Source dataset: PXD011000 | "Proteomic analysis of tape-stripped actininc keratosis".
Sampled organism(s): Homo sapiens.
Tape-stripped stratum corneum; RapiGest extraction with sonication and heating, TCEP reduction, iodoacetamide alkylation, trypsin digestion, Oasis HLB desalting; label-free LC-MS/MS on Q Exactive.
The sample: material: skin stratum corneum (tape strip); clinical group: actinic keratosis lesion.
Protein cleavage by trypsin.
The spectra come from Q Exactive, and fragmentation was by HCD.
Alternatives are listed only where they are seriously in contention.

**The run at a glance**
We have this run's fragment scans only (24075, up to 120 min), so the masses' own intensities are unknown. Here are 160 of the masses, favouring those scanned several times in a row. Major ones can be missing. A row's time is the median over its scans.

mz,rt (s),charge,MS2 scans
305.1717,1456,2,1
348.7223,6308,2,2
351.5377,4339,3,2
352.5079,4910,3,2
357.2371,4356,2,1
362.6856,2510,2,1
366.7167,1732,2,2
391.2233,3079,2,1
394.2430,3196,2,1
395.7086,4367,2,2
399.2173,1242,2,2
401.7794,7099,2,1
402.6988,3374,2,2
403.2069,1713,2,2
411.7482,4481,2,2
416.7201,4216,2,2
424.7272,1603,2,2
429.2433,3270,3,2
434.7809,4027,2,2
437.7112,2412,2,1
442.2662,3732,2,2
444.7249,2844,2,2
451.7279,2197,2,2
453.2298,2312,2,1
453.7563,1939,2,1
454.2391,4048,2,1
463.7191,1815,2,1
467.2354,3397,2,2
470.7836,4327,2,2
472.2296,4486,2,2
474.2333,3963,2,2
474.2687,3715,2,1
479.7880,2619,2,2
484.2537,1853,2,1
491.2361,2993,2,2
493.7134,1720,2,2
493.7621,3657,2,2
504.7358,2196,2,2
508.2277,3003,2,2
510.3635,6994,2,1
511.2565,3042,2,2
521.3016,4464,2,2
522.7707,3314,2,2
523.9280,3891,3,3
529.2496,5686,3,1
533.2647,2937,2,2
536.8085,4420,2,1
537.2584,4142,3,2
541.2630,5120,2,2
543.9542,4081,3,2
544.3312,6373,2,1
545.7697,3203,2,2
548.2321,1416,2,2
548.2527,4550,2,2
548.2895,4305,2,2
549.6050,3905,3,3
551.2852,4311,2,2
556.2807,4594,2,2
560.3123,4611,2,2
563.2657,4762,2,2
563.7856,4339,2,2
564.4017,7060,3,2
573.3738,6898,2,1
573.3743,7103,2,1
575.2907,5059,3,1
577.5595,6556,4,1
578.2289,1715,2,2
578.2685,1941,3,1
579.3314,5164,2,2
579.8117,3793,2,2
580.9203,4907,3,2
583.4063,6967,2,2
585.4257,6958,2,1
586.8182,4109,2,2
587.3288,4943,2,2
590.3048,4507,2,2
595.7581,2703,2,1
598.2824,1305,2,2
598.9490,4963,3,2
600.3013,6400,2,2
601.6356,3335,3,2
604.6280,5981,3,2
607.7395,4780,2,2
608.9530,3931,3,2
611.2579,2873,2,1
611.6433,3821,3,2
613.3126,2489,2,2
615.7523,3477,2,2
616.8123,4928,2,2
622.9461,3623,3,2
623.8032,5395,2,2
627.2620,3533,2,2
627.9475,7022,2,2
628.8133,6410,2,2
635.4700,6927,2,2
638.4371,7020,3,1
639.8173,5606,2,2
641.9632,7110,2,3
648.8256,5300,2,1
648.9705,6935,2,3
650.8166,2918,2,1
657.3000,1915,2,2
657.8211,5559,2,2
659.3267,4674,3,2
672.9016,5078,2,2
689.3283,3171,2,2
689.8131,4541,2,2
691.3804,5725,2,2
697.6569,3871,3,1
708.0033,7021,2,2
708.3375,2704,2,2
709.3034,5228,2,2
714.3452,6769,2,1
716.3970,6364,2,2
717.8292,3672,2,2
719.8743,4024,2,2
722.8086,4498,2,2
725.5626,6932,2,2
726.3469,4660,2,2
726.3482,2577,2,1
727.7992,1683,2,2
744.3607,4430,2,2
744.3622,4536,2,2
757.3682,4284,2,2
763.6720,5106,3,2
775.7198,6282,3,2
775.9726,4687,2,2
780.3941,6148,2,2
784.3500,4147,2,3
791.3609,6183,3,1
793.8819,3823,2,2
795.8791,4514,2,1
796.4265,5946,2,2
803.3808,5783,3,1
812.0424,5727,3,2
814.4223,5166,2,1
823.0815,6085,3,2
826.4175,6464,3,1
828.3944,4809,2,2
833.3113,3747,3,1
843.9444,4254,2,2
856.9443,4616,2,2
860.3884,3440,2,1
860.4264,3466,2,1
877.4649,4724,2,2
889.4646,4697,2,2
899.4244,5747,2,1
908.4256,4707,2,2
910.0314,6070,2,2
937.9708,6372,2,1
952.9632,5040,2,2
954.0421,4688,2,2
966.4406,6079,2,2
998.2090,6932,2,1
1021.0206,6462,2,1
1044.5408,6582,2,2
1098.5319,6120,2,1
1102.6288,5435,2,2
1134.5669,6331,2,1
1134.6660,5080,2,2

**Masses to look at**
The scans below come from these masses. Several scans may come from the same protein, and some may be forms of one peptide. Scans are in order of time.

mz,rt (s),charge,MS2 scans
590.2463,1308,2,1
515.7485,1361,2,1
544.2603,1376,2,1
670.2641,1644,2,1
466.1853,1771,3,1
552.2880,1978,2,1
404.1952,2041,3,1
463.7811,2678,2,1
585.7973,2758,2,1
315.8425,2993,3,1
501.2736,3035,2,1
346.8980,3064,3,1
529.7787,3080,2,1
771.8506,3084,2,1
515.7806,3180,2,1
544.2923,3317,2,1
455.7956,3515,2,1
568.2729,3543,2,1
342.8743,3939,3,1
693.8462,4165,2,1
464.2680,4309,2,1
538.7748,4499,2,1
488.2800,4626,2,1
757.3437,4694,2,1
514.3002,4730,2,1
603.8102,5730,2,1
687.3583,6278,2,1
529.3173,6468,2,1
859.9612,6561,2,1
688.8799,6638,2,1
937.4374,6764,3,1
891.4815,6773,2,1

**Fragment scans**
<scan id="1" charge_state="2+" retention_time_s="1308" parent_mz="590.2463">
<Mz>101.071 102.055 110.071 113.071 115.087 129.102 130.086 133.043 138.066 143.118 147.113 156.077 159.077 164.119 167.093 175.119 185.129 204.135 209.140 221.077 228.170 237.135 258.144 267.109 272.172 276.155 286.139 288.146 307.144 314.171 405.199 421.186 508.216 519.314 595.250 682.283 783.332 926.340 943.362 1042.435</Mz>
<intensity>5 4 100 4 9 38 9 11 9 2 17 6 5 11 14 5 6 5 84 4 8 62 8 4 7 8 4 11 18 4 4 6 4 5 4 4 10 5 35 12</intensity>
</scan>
Ranking:
1. HVC[+57.0215]TSSSNC[+57.0215]K: 0.99
Protein: Lymphocyte antigen 6D (LY6D, Q14210)
Identified fragments:
147.11 y1
307.14 y2
421.19 y3
508.22 y4
595.25 y5
682.28 y6
783.33 y7
943.36 y8
1042.44 y9
237.14 b2
129.10 y1-H2O
130.09 y1-NH3
926.34 y8-NH3
209.14 a2
110.07 immonium H
133.04 immonium C(cam)

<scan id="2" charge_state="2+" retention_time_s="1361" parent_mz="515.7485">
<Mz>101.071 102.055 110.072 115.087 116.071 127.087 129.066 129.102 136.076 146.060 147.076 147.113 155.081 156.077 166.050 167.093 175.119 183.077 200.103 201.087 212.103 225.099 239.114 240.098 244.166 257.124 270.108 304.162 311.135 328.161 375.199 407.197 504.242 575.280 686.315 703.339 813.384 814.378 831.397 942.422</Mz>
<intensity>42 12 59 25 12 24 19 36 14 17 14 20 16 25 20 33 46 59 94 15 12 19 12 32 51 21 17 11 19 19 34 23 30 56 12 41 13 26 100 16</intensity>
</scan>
Ranking:
1. AQQQAEAER: 0.99
Protein: Plectin (PLEC, Q15149)
Identified fragments:
175.12 y1
304.16 y2
375.20 y3
504.24 y4
575.28 y5
703.34 y6
831.40 y7
200.10 b2
328.16 b3
686.32 y6-NH3
813.38 y7-H2O
814.38 y7-NH3
407.20 y7-H2O^2
942.42 y8-NH3
183.08 b2-NH3
311.14 b3-NH3
201.09 int(AE)
257.12 int(QQ)
101.07 immonium Q
102.06 immonium E

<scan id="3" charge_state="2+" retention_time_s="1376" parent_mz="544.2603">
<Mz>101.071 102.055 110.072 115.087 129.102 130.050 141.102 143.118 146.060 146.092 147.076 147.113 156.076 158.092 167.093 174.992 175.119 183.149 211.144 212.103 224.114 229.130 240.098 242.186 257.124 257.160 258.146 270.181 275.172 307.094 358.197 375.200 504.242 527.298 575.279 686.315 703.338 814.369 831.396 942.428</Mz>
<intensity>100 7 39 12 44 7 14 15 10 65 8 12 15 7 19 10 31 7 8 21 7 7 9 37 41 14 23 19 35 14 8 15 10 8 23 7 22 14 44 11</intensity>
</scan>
Against scan 2, this peptide measures about 57.02 Da heavier. The peaks in common include that scan's y1, y3, y4, y5, y6 and y7. Moved by the same mass: that scan's b2 to 257.12.
Ranking:
1. [+57.0215]-AQQQAEAER: 0.65
Protein: Plectin (PLEC, Q15149), if the peptide is right
Identified fragments:
175.12 y1
375.20 y3
504.24 y4
575.28 y5
703.34 y6
831.40 y7
257.12 b2
158.09 y1-NH3
686.32 y6-NH3
814.37 y7-NH3
942.43 y8-NH3
240.10 b2-NH3
101.07 a1
229.13 a2
102.06 immonium E

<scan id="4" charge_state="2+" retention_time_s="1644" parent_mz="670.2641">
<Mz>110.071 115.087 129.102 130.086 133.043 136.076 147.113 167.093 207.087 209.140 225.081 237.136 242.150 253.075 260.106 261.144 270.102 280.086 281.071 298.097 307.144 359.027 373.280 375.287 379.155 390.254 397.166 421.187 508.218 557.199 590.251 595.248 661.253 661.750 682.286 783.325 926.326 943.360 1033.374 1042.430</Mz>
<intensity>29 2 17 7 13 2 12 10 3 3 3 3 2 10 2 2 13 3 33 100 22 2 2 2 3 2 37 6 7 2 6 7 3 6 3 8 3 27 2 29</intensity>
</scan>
Against scan 1, this peptide measures about 160.04 Da heavier. The peaks in common include that scan's y2, y3, y4, y5, y6, y7, y8 and y9. Moved by the same mass: scan 1's b2 to 397.17 (b3 here).
Ranking:
1. C[+57.0215]HVC[+57.0215]TSSSNC[+57.0215]K: 0.99
Protein: Lymphocyte antigen 6D (LY6D, Q14210)
Identified fragments:
147.11 y1
307.14 y2
421.19 y3
508.22 y4
595.25 y5
682.29 y6
783.33 y7
943.36 y8
1042.43 y9
590.25 y10^2
298.10 b2
397.17 b3
557.20 b4
1033.37 b9
129.10 y1-H2O
130.09 y1-NH3
926.33 y8-NH3
280.09 b2-H2O
379.16 b3-H2O
133.04 a1
270.10 a2
661.25 precursor-H2O^2
661.75 precursor-NH3^2
209.14 int(HV-CO)
237.14 int(HV)
260.11 int(VC[+57.0215])
110.07 immonium H

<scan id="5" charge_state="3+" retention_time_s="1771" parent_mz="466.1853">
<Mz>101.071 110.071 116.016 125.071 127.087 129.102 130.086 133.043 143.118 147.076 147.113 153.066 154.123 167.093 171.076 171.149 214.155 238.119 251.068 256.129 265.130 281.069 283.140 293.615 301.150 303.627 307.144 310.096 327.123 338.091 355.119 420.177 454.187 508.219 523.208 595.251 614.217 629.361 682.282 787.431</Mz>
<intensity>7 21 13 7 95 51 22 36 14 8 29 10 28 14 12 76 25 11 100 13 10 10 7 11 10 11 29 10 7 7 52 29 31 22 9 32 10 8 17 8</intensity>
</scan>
Ranking:
1. C[+57.0215]H[+57.0215]VC[+57.0215]TSSSNC[+57.0215]K: 0.50
2. [+57.0215]-C[+57.0215]HVC[+57.0215]TSSSNC[+57.0215]K: 0.40
Protein: Lymphocyte antigen 6D (LY6D, Q14210)
Identified fragments (best match):
147.11 y1
307.14 y2
508.22 y4
595.25 y5
682.28 y6
355.12 b2
454.19 b3
614.22 b4
129.10 y1-H2O
130.09 y1-NH3
133.04 a1
327.12 a2
110.07 immonium H

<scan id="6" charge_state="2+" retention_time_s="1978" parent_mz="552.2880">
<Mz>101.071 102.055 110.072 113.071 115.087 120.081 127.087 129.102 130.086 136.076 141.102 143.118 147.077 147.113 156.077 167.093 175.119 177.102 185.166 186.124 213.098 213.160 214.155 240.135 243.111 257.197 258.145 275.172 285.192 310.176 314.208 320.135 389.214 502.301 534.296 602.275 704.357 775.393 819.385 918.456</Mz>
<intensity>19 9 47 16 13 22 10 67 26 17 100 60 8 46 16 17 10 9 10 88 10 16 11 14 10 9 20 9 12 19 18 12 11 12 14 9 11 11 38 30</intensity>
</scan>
Ranking:
1. [+57.0215]-KVDSDLNQK: 0.85
2. K[+57.0215]VDSDLNQK: 0.05
Protein: Periplakin (PPL, O60437)
Identified fragments (best match):
147.11 y1
275.17 y2
389.21 y3
502.30 y4
704.36 y6
819.39 y7
918.46 y8
186.12 b1
285.19 b2
602.28 b5
129.10 y1-H2O
130.09 y1-NH3
258.15 y2-NH3
257.20 a2
101.07 immonium Q

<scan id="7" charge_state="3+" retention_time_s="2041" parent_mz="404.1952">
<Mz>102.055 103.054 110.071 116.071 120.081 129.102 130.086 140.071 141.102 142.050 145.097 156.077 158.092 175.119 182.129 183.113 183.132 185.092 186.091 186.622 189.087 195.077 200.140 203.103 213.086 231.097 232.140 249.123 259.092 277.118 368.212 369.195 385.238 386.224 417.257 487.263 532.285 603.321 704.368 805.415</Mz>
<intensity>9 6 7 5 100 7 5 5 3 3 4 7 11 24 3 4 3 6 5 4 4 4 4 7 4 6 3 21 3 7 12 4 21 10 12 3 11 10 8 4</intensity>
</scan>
Ranking:
1. FEETTADNRK: 0.99
Protein: Myelin P2 protein (PMP2, P02689)
Identified fragments:
417.26 y3
532.29 y4
603.32 y5
704.37 y6
805.42 y7
277.12 b2
129.10 y1-H2O
130.09 y1-NH3
249.12 a2
185.09 int(TT-H2O)
203.10 int(TT)
213.09 int(ET-H2O)
231.10 int(ET)
259.09 int(EE)
102.06 immonium E
120.08 immonium F

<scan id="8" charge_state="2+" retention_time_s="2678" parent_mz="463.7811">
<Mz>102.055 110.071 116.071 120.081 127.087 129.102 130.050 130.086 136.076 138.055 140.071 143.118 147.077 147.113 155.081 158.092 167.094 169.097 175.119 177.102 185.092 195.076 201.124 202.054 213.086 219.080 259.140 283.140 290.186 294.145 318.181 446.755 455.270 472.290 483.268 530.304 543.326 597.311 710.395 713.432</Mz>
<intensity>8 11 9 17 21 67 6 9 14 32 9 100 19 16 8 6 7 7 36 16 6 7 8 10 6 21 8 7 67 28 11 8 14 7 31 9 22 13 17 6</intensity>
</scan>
Ranking:
1. [+57.0215]-RQLPVTR: 0.30
Protein: F-actin-capping protein subunit alpha-1 (CAPZA1, P52907) (or a close relative), if the peptide is right
Identified fragments:
175.12 y1
472.29 y4
713.43 y6
455.27 b3
158.09 y1-NH3
259.14 y2-NH3

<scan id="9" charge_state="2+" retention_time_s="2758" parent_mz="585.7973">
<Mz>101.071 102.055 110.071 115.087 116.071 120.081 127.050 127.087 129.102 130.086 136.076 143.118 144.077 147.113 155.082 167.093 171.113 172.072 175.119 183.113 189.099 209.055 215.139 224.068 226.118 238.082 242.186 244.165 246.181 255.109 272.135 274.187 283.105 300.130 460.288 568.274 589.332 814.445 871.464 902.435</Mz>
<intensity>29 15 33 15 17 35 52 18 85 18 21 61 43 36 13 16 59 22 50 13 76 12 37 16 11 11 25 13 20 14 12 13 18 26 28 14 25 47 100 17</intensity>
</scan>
Ranking:
1. [+57.0215]-NQGPQESVVR: 0.85
Protein: Periplakin (PPL, O60437)
Identified fragments:
175.12 y1
274.19 y2
460.29 y4
589.33 y5
814.45 y7
871.46 y8
172.07 b1
300.13 b2
283.11 b2-NH3
144.08 a1
272.14 a2
101.07 immonium Q
102.06 immonium E

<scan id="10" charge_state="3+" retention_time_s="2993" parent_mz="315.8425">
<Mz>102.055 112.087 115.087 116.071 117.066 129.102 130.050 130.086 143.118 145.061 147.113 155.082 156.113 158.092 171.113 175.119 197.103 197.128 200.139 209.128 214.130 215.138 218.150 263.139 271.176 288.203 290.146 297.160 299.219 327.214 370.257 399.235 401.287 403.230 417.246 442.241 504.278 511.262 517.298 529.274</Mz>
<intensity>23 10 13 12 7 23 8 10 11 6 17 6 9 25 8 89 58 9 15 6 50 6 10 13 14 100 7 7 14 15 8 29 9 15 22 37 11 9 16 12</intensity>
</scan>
Ranking:
1. GRLDSELR: 0.90
Protein: Keratin, type II cytoskeletal 6A (KRT6A, P02538) (or a close relative)
Identified fragments:
175.12 y1
288.20 y2
417.25 y3
209.13 y3^2
504.28 y4
214.13 b2
327.21 b3
442.24 b4
529.27 b5
158.09 y1-NH3
271.18 y2-NH3
399.24 y3-H2O
197.10 b2-NH3
511.26 b5-H2O
299.22 a3
102.06 immonium E
112.09 immonium R-NH3

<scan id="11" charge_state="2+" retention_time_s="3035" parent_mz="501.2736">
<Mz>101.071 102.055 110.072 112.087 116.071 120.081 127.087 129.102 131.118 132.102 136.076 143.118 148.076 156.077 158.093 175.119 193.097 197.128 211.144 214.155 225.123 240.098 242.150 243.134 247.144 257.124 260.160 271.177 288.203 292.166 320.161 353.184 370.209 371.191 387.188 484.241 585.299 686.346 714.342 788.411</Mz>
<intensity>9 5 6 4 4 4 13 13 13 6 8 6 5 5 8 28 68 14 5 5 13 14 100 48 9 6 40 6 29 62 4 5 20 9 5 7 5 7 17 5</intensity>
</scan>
Ranking:
1. [+57.0215]-RIEEEIR: 0.45
2. [+57.0215]-RLEEELR: 0.20
3. [+57.0215]-RLEEEIR: 0.20
Protein: Plectin (PLEC, Q15149) (or a close relative)
Identified fragments (best match):
175.12 y1
288.20 y2
788.41 y6
585.30 b4
714.34 b5
158.09 y1-NH3
271.18 y2-NH3
686.35 a5
102.06 immonium E
112.09 immonium R-NH3

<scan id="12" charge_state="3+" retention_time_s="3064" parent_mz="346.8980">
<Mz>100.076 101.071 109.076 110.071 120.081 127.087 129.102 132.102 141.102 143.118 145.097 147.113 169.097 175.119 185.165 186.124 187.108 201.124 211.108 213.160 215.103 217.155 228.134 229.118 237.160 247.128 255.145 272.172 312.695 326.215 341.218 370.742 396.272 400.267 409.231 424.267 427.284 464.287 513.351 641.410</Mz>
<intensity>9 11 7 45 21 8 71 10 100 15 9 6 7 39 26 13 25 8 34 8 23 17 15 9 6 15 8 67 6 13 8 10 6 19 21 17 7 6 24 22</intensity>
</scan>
Ranking:
1. KAVVQLKPR: 0.99
Protein: Plectin (PLEC, Q15149)
Identified fragments:
175.12 y1
272.17 y2
400.27 y3
513.35 y4
641.41 y5
370.74 y6^2
255.15 y2-NH3
312.70 y5-NH3^2
141.10 b3-H2O^2
341.22 precursor-NH3^3
228.13 int(VQ)
101.07 immonium Q

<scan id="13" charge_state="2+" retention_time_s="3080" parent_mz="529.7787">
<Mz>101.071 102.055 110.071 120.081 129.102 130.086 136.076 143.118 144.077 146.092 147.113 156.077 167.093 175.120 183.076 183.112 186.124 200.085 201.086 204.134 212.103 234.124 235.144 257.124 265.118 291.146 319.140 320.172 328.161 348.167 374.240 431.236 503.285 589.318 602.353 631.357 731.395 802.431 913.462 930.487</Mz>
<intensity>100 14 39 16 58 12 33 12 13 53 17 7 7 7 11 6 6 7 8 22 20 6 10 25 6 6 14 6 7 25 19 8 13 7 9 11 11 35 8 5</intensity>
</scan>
Ranking:
1. [+57.0215]-AQAEVEGLGK: 0.90
Protein: Plectin (PLEC, Q15149)
Identified fragments:
147.11 y1
204.13 y2
374.24 y4
503.29 y5
602.35 y6
731.40 y7
802.43 y8
930.49 y9
257.12 b2
328.16 b3
129.10 y1-H2O
130.09 y1-NH3
186.12 y2-H2O
913.46 y9-NH3
101.07 a1
183.08 int(AE-H2O)
201.09 int(AE)
102.06 immonium E

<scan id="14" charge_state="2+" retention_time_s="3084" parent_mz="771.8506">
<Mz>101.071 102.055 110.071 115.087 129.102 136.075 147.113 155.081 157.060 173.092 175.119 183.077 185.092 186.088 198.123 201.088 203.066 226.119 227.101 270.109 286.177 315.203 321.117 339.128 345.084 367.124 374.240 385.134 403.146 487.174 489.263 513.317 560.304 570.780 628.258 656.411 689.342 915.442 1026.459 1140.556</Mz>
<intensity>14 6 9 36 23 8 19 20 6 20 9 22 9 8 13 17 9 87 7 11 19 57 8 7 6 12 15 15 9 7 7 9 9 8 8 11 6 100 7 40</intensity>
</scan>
Ranking:
1. EASDPQPEEADGGLK: 0.99
Protein: F-actin-capping protein subunit alpha-1 (CAPZA1, P52907)
Identified fragments:
147.11 y1
374.24 y4
489.26 y5
560.30 y6
689.34 y7
915.44 y9
1140.56 y11
570.78 y11^2
201.09 b2
403.15 b4
628.26 b6
129.10 y1-H2O
183.08 b2-H2O
270.11 b3-H2O
385.13 b4-H2O
102.06 a1
173.09 a2
198.12 int(PQ-CO)
203.07 int(SD)
226.12 int(PQ)
227.10 int(PE)
101.07 immonium Q

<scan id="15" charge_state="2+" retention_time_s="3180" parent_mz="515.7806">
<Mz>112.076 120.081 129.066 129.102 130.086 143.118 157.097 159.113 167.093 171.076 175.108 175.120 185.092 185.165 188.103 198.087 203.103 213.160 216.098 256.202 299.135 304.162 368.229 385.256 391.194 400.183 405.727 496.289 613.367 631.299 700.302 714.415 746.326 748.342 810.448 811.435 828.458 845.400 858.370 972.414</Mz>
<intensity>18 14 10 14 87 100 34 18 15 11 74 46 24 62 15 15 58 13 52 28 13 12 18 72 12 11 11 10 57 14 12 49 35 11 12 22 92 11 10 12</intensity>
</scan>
Ranking:
1. TTNTVEPLR: 0.99
Protein: Lymphocyte antigen 6D (LY6D, Q14210)
Identified fragments:
175.12 y1
385.26 y3
613.37 y5
714.42 y6
828.46 y7
203.10 b2
368.23 y3-NH3
496.29 y4-H2O
810.45 y7-H2O
811.44 y7-NH3
405.73 y7-H2O^2
185.09 b2-H2O
299.14 b3-H2O
400.18 b4-H2O
175.11 a2
188.10 int(TN-CO)
198.09 int(TN-H2O)
216.10 int(TN)

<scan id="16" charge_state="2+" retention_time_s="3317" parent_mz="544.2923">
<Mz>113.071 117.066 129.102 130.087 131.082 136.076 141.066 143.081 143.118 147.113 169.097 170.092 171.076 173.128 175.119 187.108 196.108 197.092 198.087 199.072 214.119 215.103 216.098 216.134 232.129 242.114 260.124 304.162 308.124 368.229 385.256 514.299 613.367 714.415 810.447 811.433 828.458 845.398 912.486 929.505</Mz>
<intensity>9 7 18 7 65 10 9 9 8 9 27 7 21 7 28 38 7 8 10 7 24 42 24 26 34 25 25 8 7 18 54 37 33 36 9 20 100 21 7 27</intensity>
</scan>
Compared with scan 15, the neutral mass is about 57.02 Da heavier. Shared peaks include that scan's y1, y3, y5, y6 and y7. Moved by the same mass: that scan's b2 to 260.12.
Ranking:
1. [+57.0215]-TTNTVEPLR: 0.80
Protein: Lymphocyte antigen 6D (LY6D, Q14210), if the peptide is right
Identified fragments:
175.12 y1
385.26 y3
514.30 y4
613.37 y5
714.42 y6
828.46 y7
929.51 y8
260.12 b2
368.23 y3-NH3
810.45 y7-H2O
811.43 y7-NH3
912.49 y8-NH3
242.11 b2-H2O
131.08 a1
232.13 a2
198.09 int(TN-H2O)
216.10 int(TN)

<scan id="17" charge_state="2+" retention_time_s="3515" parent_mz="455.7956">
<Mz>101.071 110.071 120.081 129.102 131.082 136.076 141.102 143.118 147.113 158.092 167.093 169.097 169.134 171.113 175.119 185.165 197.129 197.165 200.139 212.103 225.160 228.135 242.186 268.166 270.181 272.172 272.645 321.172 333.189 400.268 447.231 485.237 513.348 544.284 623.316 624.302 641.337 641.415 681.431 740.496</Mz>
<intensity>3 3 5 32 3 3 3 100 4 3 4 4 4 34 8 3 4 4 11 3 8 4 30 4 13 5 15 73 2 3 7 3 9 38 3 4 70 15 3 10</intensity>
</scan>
Relative to scan 12, the neutral mass is about 128.10 Da lighter. Recurring here: scan 12's y1, y2, y3, y4 and y5.
Ranking:
1. AVVQLKPR: 0.98
Protein: Plectin (PLEC, Q15149)
Identified fragments:
175.12 y1
272.17 y2
400.27 y3
513.35 y4
641.42 y5
171.11 b2
270.18 b3
158.09 y1-NH3
143.12 a2
242.19 a3
101.07 immonium Q

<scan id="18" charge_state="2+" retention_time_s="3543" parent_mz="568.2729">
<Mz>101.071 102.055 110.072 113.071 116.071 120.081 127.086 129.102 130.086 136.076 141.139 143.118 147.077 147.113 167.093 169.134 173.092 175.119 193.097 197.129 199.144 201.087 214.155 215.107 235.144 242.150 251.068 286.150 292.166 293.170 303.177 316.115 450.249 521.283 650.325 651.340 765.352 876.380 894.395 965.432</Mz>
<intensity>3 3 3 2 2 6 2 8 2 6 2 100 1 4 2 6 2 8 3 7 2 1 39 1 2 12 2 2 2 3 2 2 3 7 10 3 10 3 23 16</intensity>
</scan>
Ranking:
1. [+57.0215]-LAEDEAFQR: 0.85
Protein: Plectin (PLEC, Q15149)
Identified fragments:
175.12 y1
303.18 y2
450.25 y3
521.28 y4
650.33 y5
765.35 y6
894.40 y7
965.43 y8
242.15 b2
286.15 y2-NH3
876.38 y7-H2O
143.12 a1
214.16 a2
173.09 int(AE-CO)
201.09 int(AE)
316.12 int(AED)
101.07 immonium Q
102.06 immonium E
120.08 immonium F

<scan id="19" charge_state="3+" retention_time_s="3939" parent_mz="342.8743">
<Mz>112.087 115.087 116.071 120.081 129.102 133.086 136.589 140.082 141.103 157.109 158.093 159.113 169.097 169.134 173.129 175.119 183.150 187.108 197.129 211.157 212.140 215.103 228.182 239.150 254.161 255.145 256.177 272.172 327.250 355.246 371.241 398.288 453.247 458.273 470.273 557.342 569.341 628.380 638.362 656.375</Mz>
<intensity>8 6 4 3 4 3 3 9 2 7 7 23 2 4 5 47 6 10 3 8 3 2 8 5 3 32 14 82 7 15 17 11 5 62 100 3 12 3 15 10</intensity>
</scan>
Ranking:
1. RVVDVSVPR: 0.99
Protein: Serpin A12 (SERPINA12, Q8IW75)
Identified fragments:
175.12 y1
272.17 y2
136.59 y2^2
371.24 y3
458.27 y4
557.34 y5
256.18 b2
355.25 b3
470.27 b4
569.34 b5
656.38 b6
157.11 y1-H2O
158.09 y1-NH3
254.16 y2-H2O
255.15 y2-NH3
239.15 b2-NH3
120.08 b2-NH3^2
453.25 b4-NH3
638.36 b6-H2O
228.18 a2
327.25 a3
628.38 a6
159.11 int(VS-CO)
169.10 int(VS-H2O)
169.13 int(VP-CO)
187.11 int(VS)
197.13 int(VP)
215.10 int(VD)
112.09 immonium R-NH3

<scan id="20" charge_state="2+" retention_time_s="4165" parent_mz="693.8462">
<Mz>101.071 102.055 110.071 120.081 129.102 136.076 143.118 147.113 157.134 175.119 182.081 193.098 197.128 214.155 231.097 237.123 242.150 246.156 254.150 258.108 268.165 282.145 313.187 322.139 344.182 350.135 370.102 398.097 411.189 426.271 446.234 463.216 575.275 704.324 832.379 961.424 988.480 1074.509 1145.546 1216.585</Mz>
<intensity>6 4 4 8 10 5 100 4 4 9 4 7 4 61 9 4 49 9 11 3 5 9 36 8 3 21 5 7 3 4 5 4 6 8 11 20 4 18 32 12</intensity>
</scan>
Ranking:
1. [+57.0215]-LAALEQEEAEAR: 0.85
Protein: Periplakin (PPL, O60437)
Identified fragments:
175.12 y1
246.16 y2
446.23 y4
575.28 y5
704.32 y6
832.38 y7
961.42 y8
1074.51 y9
1145.55 y10
1216.59 y11
242.15 b2
313.19 b3
426.27 b4
143.12 a1
214.16 a2
258.11 int(EQ)
101.07 immonium Q
102.06 immonium E

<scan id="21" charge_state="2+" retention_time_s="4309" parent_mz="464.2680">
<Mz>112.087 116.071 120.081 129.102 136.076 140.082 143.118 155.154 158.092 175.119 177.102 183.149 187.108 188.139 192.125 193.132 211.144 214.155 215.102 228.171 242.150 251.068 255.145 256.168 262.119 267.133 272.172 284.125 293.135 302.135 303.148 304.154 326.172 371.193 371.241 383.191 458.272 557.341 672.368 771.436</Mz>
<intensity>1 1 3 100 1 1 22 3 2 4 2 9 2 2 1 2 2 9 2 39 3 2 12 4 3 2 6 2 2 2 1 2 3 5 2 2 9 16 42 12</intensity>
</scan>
Compared with scan 19, this peptide measures about 99.08 Da lighter. The peaks in common include that scan's y1, y2, y3, y4 and y5. Shifted by that mass: that scan's b3 to 256.17 (b2 here), b4 to 371.19 (b3 here).
Ranking:
1. [+57.0215]-VVDVSVPR: 0.90
Protein: Serpin A12 (SERPINA12, Q8IW75)
Identified fragments:
175.12 y1
272.17 y2
371.24 y3
458.27 y4
557.34 y5
672.37 y6
771.44 y7
256.17 b2
371.19 b3
158.09 y1-NH3
255.15 y2-NH3
129.10 a1
228.17 a2
187.11 int(VS)
215.10 int(VD)
284.13 int(DVS-H2O)
302.14 int(DVS)
112.09 immonium R-NH3

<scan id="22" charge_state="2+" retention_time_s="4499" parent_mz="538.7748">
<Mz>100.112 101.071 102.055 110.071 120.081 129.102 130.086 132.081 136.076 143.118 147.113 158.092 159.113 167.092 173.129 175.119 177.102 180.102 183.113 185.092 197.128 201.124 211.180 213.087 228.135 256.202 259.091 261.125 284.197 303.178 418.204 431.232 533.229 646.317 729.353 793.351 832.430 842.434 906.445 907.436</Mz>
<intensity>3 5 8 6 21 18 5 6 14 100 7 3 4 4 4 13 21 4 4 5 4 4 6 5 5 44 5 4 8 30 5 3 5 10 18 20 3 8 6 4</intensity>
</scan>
Ranking:
1. [+57.0215]-LLM[+15.9949]LDDQR: 0.75
Protein: Lysosomal acid glucosylceramidase (GBA1, P04062), if the peptide is right
Identified fragments:
175.12 y1
303.18 y2
418.20 y3
533.23 y4
646.32 y5
793.35 y6
284.20 b2
431.23 b3
158.09 y1-NH3
729.35 y6-CH4SO
842.43 y7-CH4SO
143.12 a1
256.20 a2
261.13 int(LM[+15.9949])
101.07 immonium Q

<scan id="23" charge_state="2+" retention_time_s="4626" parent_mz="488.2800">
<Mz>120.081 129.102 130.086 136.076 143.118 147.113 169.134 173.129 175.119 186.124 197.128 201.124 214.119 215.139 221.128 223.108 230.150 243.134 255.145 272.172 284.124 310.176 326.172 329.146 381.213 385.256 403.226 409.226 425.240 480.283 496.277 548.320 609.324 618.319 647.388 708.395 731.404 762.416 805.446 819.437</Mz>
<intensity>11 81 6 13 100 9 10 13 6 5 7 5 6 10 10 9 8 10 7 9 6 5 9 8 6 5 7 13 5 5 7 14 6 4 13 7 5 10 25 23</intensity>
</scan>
Ranking:
1. [+57.0215]-LPVEVAYK: 0.90
Protein: Plectin (PLEC, Q15149)
Identified fragments:
147.11 y1
310.18 y2
381.21 y3
480.28 y4
609.32 y5
708.40 y6
805.45 y7
403.23 y7^2
496.28 b4
129.10 y1-H2O
130.09 y1-NH3
143.12 a1
326.17 int(PVE)
425.24 int(PVEV)
136.08 immonium Y

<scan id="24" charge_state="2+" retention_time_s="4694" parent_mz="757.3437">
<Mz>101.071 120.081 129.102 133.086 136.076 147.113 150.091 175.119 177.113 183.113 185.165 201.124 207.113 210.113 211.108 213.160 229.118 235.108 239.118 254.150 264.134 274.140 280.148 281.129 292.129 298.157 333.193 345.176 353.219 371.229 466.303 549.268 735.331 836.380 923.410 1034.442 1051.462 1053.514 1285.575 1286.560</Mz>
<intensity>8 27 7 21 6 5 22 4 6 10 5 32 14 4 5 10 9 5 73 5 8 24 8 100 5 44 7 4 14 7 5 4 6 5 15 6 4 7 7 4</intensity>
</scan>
Ranking:
1. EVSFQSTGESEWK: 0.99
Protein: Complement component 1 Q subcomponent-binding protein, mitochondrial (C1QBP, Q07021)
Identified fragments:
147.11 y1
333.19 y2
549.27 y4
735.33 y6
923.41 y8
1051.46 y9
1285.58 y11
229.12 b2
836.38 b8
129.10 y1-H2O
211.11 b2-H2O
1034.44 b10-H2O
201.12 a2
101.07 immonium Q
120.08 immonium F

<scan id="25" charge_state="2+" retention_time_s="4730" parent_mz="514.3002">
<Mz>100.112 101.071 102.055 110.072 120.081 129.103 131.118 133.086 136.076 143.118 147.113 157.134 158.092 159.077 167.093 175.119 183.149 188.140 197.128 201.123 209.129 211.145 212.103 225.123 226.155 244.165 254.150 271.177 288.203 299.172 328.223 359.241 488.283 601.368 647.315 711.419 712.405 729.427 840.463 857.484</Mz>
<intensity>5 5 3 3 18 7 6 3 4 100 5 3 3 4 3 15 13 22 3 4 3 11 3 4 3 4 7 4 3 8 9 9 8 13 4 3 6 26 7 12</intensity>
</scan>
Ranking:
1. [+57.0215]-LQQLEALR: 0.85
Protein: Aldehyde dehydrogenase family 3 member A2 (ALDH3A2, P51648)
Identified fragments:
175.12 y1
288.20 y2
359.24 y3
488.28 y4
601.37 y5
729.43 y6
857.48 y7
299.17 b2
158.09 y1-NH3
711.42 y6-H2O
712.41 y6-NH3
840.46 y7-NH3
143.12 a1
271.18 a2
101.07 immonium Q
102.06 immonium E

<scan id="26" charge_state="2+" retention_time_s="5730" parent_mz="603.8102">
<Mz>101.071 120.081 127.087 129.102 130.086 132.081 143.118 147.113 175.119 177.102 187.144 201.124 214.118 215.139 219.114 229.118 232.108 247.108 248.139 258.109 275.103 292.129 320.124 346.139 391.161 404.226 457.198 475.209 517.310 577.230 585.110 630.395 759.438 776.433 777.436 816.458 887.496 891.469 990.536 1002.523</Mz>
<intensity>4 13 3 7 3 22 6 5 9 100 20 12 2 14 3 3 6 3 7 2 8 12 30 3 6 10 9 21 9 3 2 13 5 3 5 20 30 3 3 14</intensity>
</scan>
Ranking:
1. [+57.0215]-FDAGELITQR: 0.85
Protein: Prohibitin 1 (PHB1, P35232)
Identified fragments:
175.12 y1
404.23 y3
517.31 y4
630.40 y5
759.44 y6
816.46 y7
887.50 y8
1002.52 y9
320.12 b2
391.16 b3
577.23 b5
177.10 a1
292.13 a2
187.14 int(IT-CO)
215.14 int(IT)
258.11 int(AGE)
101.07 immonium Q
120.08 immonium F

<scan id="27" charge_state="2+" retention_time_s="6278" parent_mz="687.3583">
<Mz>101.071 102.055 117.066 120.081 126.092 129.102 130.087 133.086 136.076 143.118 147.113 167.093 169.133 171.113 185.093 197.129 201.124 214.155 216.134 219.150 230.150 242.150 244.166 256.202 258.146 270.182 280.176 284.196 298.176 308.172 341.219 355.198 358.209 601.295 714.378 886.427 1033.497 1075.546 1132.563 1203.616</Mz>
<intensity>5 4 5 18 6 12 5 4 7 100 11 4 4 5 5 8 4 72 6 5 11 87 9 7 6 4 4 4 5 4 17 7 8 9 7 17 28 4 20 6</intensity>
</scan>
Ranking:
1. [+57.0215]-LAVFGDLGADNPK: 0.85
Protein: Acid phosphatase type 7 (ACP7, Q6ZNF0)
Identified fragments:
147.11 y1
244.17 y2
358.21 y3
601.30 y6
714.38 y7
886.43 y9
1033.50 y10
1132.56 y11
171.11 b1
242.15 b2
341.22 b3
129.10 y1-H2O
130.09 y1-NH3
143.12 a1
214.16 a2
120.08 immonium F

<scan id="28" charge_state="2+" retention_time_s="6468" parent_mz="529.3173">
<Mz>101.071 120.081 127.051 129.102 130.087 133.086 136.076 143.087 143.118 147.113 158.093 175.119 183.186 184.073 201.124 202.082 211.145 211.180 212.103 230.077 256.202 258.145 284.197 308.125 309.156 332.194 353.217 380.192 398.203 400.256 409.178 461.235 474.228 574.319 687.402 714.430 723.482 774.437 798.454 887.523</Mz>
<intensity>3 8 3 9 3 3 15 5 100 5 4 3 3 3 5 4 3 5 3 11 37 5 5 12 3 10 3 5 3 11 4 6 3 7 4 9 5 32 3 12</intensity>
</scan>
Ranking:
1. [+57.0215]-ILSLLEGQK: 0.90
Protein: Aldehyde dehydrogenase family 3 member A2 (ALDH3A2, P51648)
Identified fragments:
147.11 y1
332.19 y3
461.24 y4
574.32 y5
687.40 y6
774.44 y7
887.52 y8
284.20 b2
129.10 y1-H2O
130.09 y1-NH3
258.15 y2-NH3
353.22 b3-H2O
143.12 a1
256.20 a2
201.12 int(LS)
101.07 immonium Q

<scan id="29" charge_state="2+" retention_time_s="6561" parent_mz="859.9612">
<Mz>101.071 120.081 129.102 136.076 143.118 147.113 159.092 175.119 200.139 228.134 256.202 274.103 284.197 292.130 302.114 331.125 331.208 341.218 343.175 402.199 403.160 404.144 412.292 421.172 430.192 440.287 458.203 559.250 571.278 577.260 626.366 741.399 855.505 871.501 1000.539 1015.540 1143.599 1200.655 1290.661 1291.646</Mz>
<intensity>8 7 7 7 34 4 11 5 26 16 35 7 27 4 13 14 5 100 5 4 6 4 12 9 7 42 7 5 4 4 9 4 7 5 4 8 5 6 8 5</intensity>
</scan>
Ranking:
1. [+57.0215]-GIYQSLEGAVQAGQLK: 0.35
Protein: Plectin (PLEC, Q15149), if the peptide is right
Identified fragments:
147.11 y1
871.50 y9
1000.54 y10
1200.66 y12
228.13 b2
129.10 y1-H2O
200.14 a2
101.07 immonium Q
136.08 immonium Y

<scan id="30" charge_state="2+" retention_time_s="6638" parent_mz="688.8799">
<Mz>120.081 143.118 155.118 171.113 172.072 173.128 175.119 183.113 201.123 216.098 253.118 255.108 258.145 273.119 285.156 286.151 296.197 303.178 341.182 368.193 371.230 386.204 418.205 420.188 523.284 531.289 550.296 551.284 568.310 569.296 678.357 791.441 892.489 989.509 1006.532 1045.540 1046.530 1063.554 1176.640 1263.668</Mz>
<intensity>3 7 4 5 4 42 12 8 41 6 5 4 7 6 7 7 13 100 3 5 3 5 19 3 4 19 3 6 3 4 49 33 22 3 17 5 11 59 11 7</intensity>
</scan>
Ranking:
1. LSIGNTLFIDQR: 0.99
Protein: Serpin A12 (SERPINA12, Q8IW75)
Identified fragments:
175.12 y1
303.18 y2
418.21 y3
531.29 y4
678.36 y5
791.44 y6
892.49 y7
1006.53 y8
1063.55 y9
1176.64 y10
1263.67 y11
201.12 b2
371.23 b4
286.15 y2-NH3
989.51 y8-NH3
1045.54 y9-H2O
1046.53 y9-NH3
183.11 b2-H2O
296.20 b3-H2O
568.31 b6-H2O
569.30 b6-NH3
173.13 a2
143.12 int(IG-CO)
171.11 int(IG)
172.07 int(GN)
216.10 int(NT)
255.11 int(GNT-H2O)
258.15 int(SIG)
273.12 int(GNT)
285.16 int(IGN)
386.20 int(IGNT)
120.08 immonium F

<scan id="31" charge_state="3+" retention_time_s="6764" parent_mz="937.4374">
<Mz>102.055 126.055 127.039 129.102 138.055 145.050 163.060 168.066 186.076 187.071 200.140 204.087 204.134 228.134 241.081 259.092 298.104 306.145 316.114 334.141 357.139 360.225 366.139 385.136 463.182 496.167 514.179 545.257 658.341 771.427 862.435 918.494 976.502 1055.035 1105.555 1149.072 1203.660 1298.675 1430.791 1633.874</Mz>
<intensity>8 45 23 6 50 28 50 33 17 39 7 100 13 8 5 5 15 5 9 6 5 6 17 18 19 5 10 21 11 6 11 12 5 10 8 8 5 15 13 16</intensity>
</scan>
Ranking:
1. NITAIFILPDEGK carrying about 1379 Da of N-glycan of unsettled composition, taking the precursor as the M+1 isotope peak: 0.90
Protein: Serpin A12 (SERPINA12, Q8IW75)
Identified fragments:
204.13 y2
545.26 y5
658.34 y6
771.43 y7
918.49 y8
1203.66 y11
228.13 b2
129.10 y1-H2O
200.14 a2
138.06 HexNAc fragment
168.07 HexNAc-2H2O
186.08 HexNAc-H2O
204.09 HexNAc
366.14 HexHexNAc
1430.79 Y0
1633.87 Y1
187.07 int(EG)
102.06 immonium E

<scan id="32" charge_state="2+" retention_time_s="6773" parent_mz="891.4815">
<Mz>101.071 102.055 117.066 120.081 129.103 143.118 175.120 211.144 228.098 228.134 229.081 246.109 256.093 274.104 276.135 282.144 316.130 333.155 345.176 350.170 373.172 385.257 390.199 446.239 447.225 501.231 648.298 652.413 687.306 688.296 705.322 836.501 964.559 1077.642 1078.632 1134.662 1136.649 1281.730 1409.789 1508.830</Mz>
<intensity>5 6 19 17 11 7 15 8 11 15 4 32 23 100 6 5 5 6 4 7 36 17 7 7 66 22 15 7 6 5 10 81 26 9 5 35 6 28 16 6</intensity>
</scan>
Ranking:
1. [+57.0215]-SEVQFGLQPSGPLPLR: 0.70
Protein: Acid phosphatase type 7 (ACP7, Q6ZNF0), if the peptide is right
Identified fragments:
175.12 y1
385.26 y3
652.41 y6
836.50 y8
964.56 y9
1077.64 y10
1134.66 y11
1281.73 y12
1409.79 y13
274.10 b2
373.17 b3
501.23 b4
648.30 b5
705.32 b6
256.09 b2-H2O
687.31 b6-H2O
688.30 b6-NH3
117.07 a1
246.11 a2
345.18 a3
211.14 int(PL)
228.13 int(VQ)
276.14 int(QF)
333.16 int(QFG)
446.24 int(QFGL)
101.07 immonium Q
102.06 immonium E
120.08 immonium F

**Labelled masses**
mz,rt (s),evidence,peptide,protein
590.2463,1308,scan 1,HVC[+57.0215]TSSSNC[+57.0215]K,LY6D
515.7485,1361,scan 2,AQQQAEAER,PLEC
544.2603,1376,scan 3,[+57.0215]-AQQQAEAER (uncertain),"PLEC, if the peptide is right"
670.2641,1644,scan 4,C[+57.0215]HVC[+57.0215]TSSSNC[+57.0215]K,LY6D
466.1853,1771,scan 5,C[+57.0215]H[+57.0215]VC[+57.0215]TSSSNC[+57.0215]K (site uncertain),LY6D
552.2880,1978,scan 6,[+57.0215]-KVDSDLNQK (site uncertain),PPL
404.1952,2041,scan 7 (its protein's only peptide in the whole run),FEETTADNRK,PMP2 (rests on one peptide)
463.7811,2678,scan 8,[+57.0215]-RQLPVTR (only a guess),"CAPZA1 (or a close relative), if the peptide is right"
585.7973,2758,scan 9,[+57.0215]-NQGPQESVVR,PPL
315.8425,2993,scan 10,GRLDSELR,KRT6A (or a close relative)
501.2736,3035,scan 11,[+57.0215]-RIEEEIR (I or L uncertain),PLEC (or a close relative)
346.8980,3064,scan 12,KAVVQLKPR,PLEC
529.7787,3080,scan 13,[+57.0215]-AQAEVEGLGK,PLEC
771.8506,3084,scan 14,EASDPQPEEADGGLK,CAPZA1
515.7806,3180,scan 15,TTNTVEPLR,LY6D
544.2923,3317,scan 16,[+57.0215]-TTNTVEPLR (uncertain),"LY6D, if the peptide is right"
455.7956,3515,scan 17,AVVQLKPR,PLEC
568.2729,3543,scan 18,[+57.0215]-LAEDEAFQR,PLEC
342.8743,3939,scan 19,RVVDVSVPR,SERPINA12
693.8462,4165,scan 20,[+57.0215]-LAALEQEEAEAR,PPL
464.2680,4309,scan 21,[+57.0215]-VVDVSVPR,SERPINA12
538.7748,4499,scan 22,[+57.0215]-LLM[+15.9949]LDDQR (uncertain),"GBA1, if the peptide is right"
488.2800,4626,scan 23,[+57.0215]-LPVEVAYK,PLEC
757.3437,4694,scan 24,EVSFQSTGESEWK,C1QBP
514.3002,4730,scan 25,[+57.0215]-LQQLEALR,ALDH3A2
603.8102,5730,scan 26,[+57.0215]-FDAGELITQR,PHB1
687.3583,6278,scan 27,[+57.0215]-LAVFGDLGADNPK,ACP7
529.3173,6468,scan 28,[+57.0215]-ILSLLEGQK,ALDH3A2
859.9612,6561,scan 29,[+57.0215]-GIYQSLEGAVQAGQLK (only a guess),"PLEC, if the peptide is right"
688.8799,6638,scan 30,LSIGNTLFIDQR,SERPINA12
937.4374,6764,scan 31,"NITAIFILPDEGK carrying about 1379 Da of N-glycan of unsettled composition, taking the precursor as the M+1 isotope peak",SERPINA12
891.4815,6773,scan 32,[+57.0215]-SEVQFGLQPSGPLPLR (uncertain),"ACP7, if the peptide is right"

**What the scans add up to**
- Scans 1, 4, 5 and 15: 3 peptides of Lymphocyte antigen 6D (LY6D, Q14210). These scans cover residues 23-33 and 47-55 of its 128 residues. Scan 16 may belong here too.
- Scans 2, 11, 12, 13, 17, 18 and 23: 7 peptides of Plectin (PLEC, Q15149). These scans cover residues 926-934, 1166-1175, 1586-1592, 1751-1759, 2006-2014 and 4198-4205 of its 4684 residues. 1 of the peptides could also come from a close relative. Scans 3 and 29 may belong here too.
- Scans 6, 9 and 20: 3 peptides of Periplakin (PPL, O60437). These scans cover residues 338-346, 925-934 and 1427-1438 of its 1756 residues.
- Scans 19, 21, 30 and 31: 4 peptides of Serpin A12 (SERPINA12, Q8IW75). These scans cover residues 132-143, 267-279 and 302-310 of its 414 residues.
- Scans 25 and 28: 2 peptides of Aldehyde dehydrogenase family 3 member A2 (ALDH3A2, P51648). These scans cover residues 24-31 and 291-299 of its 485 residues.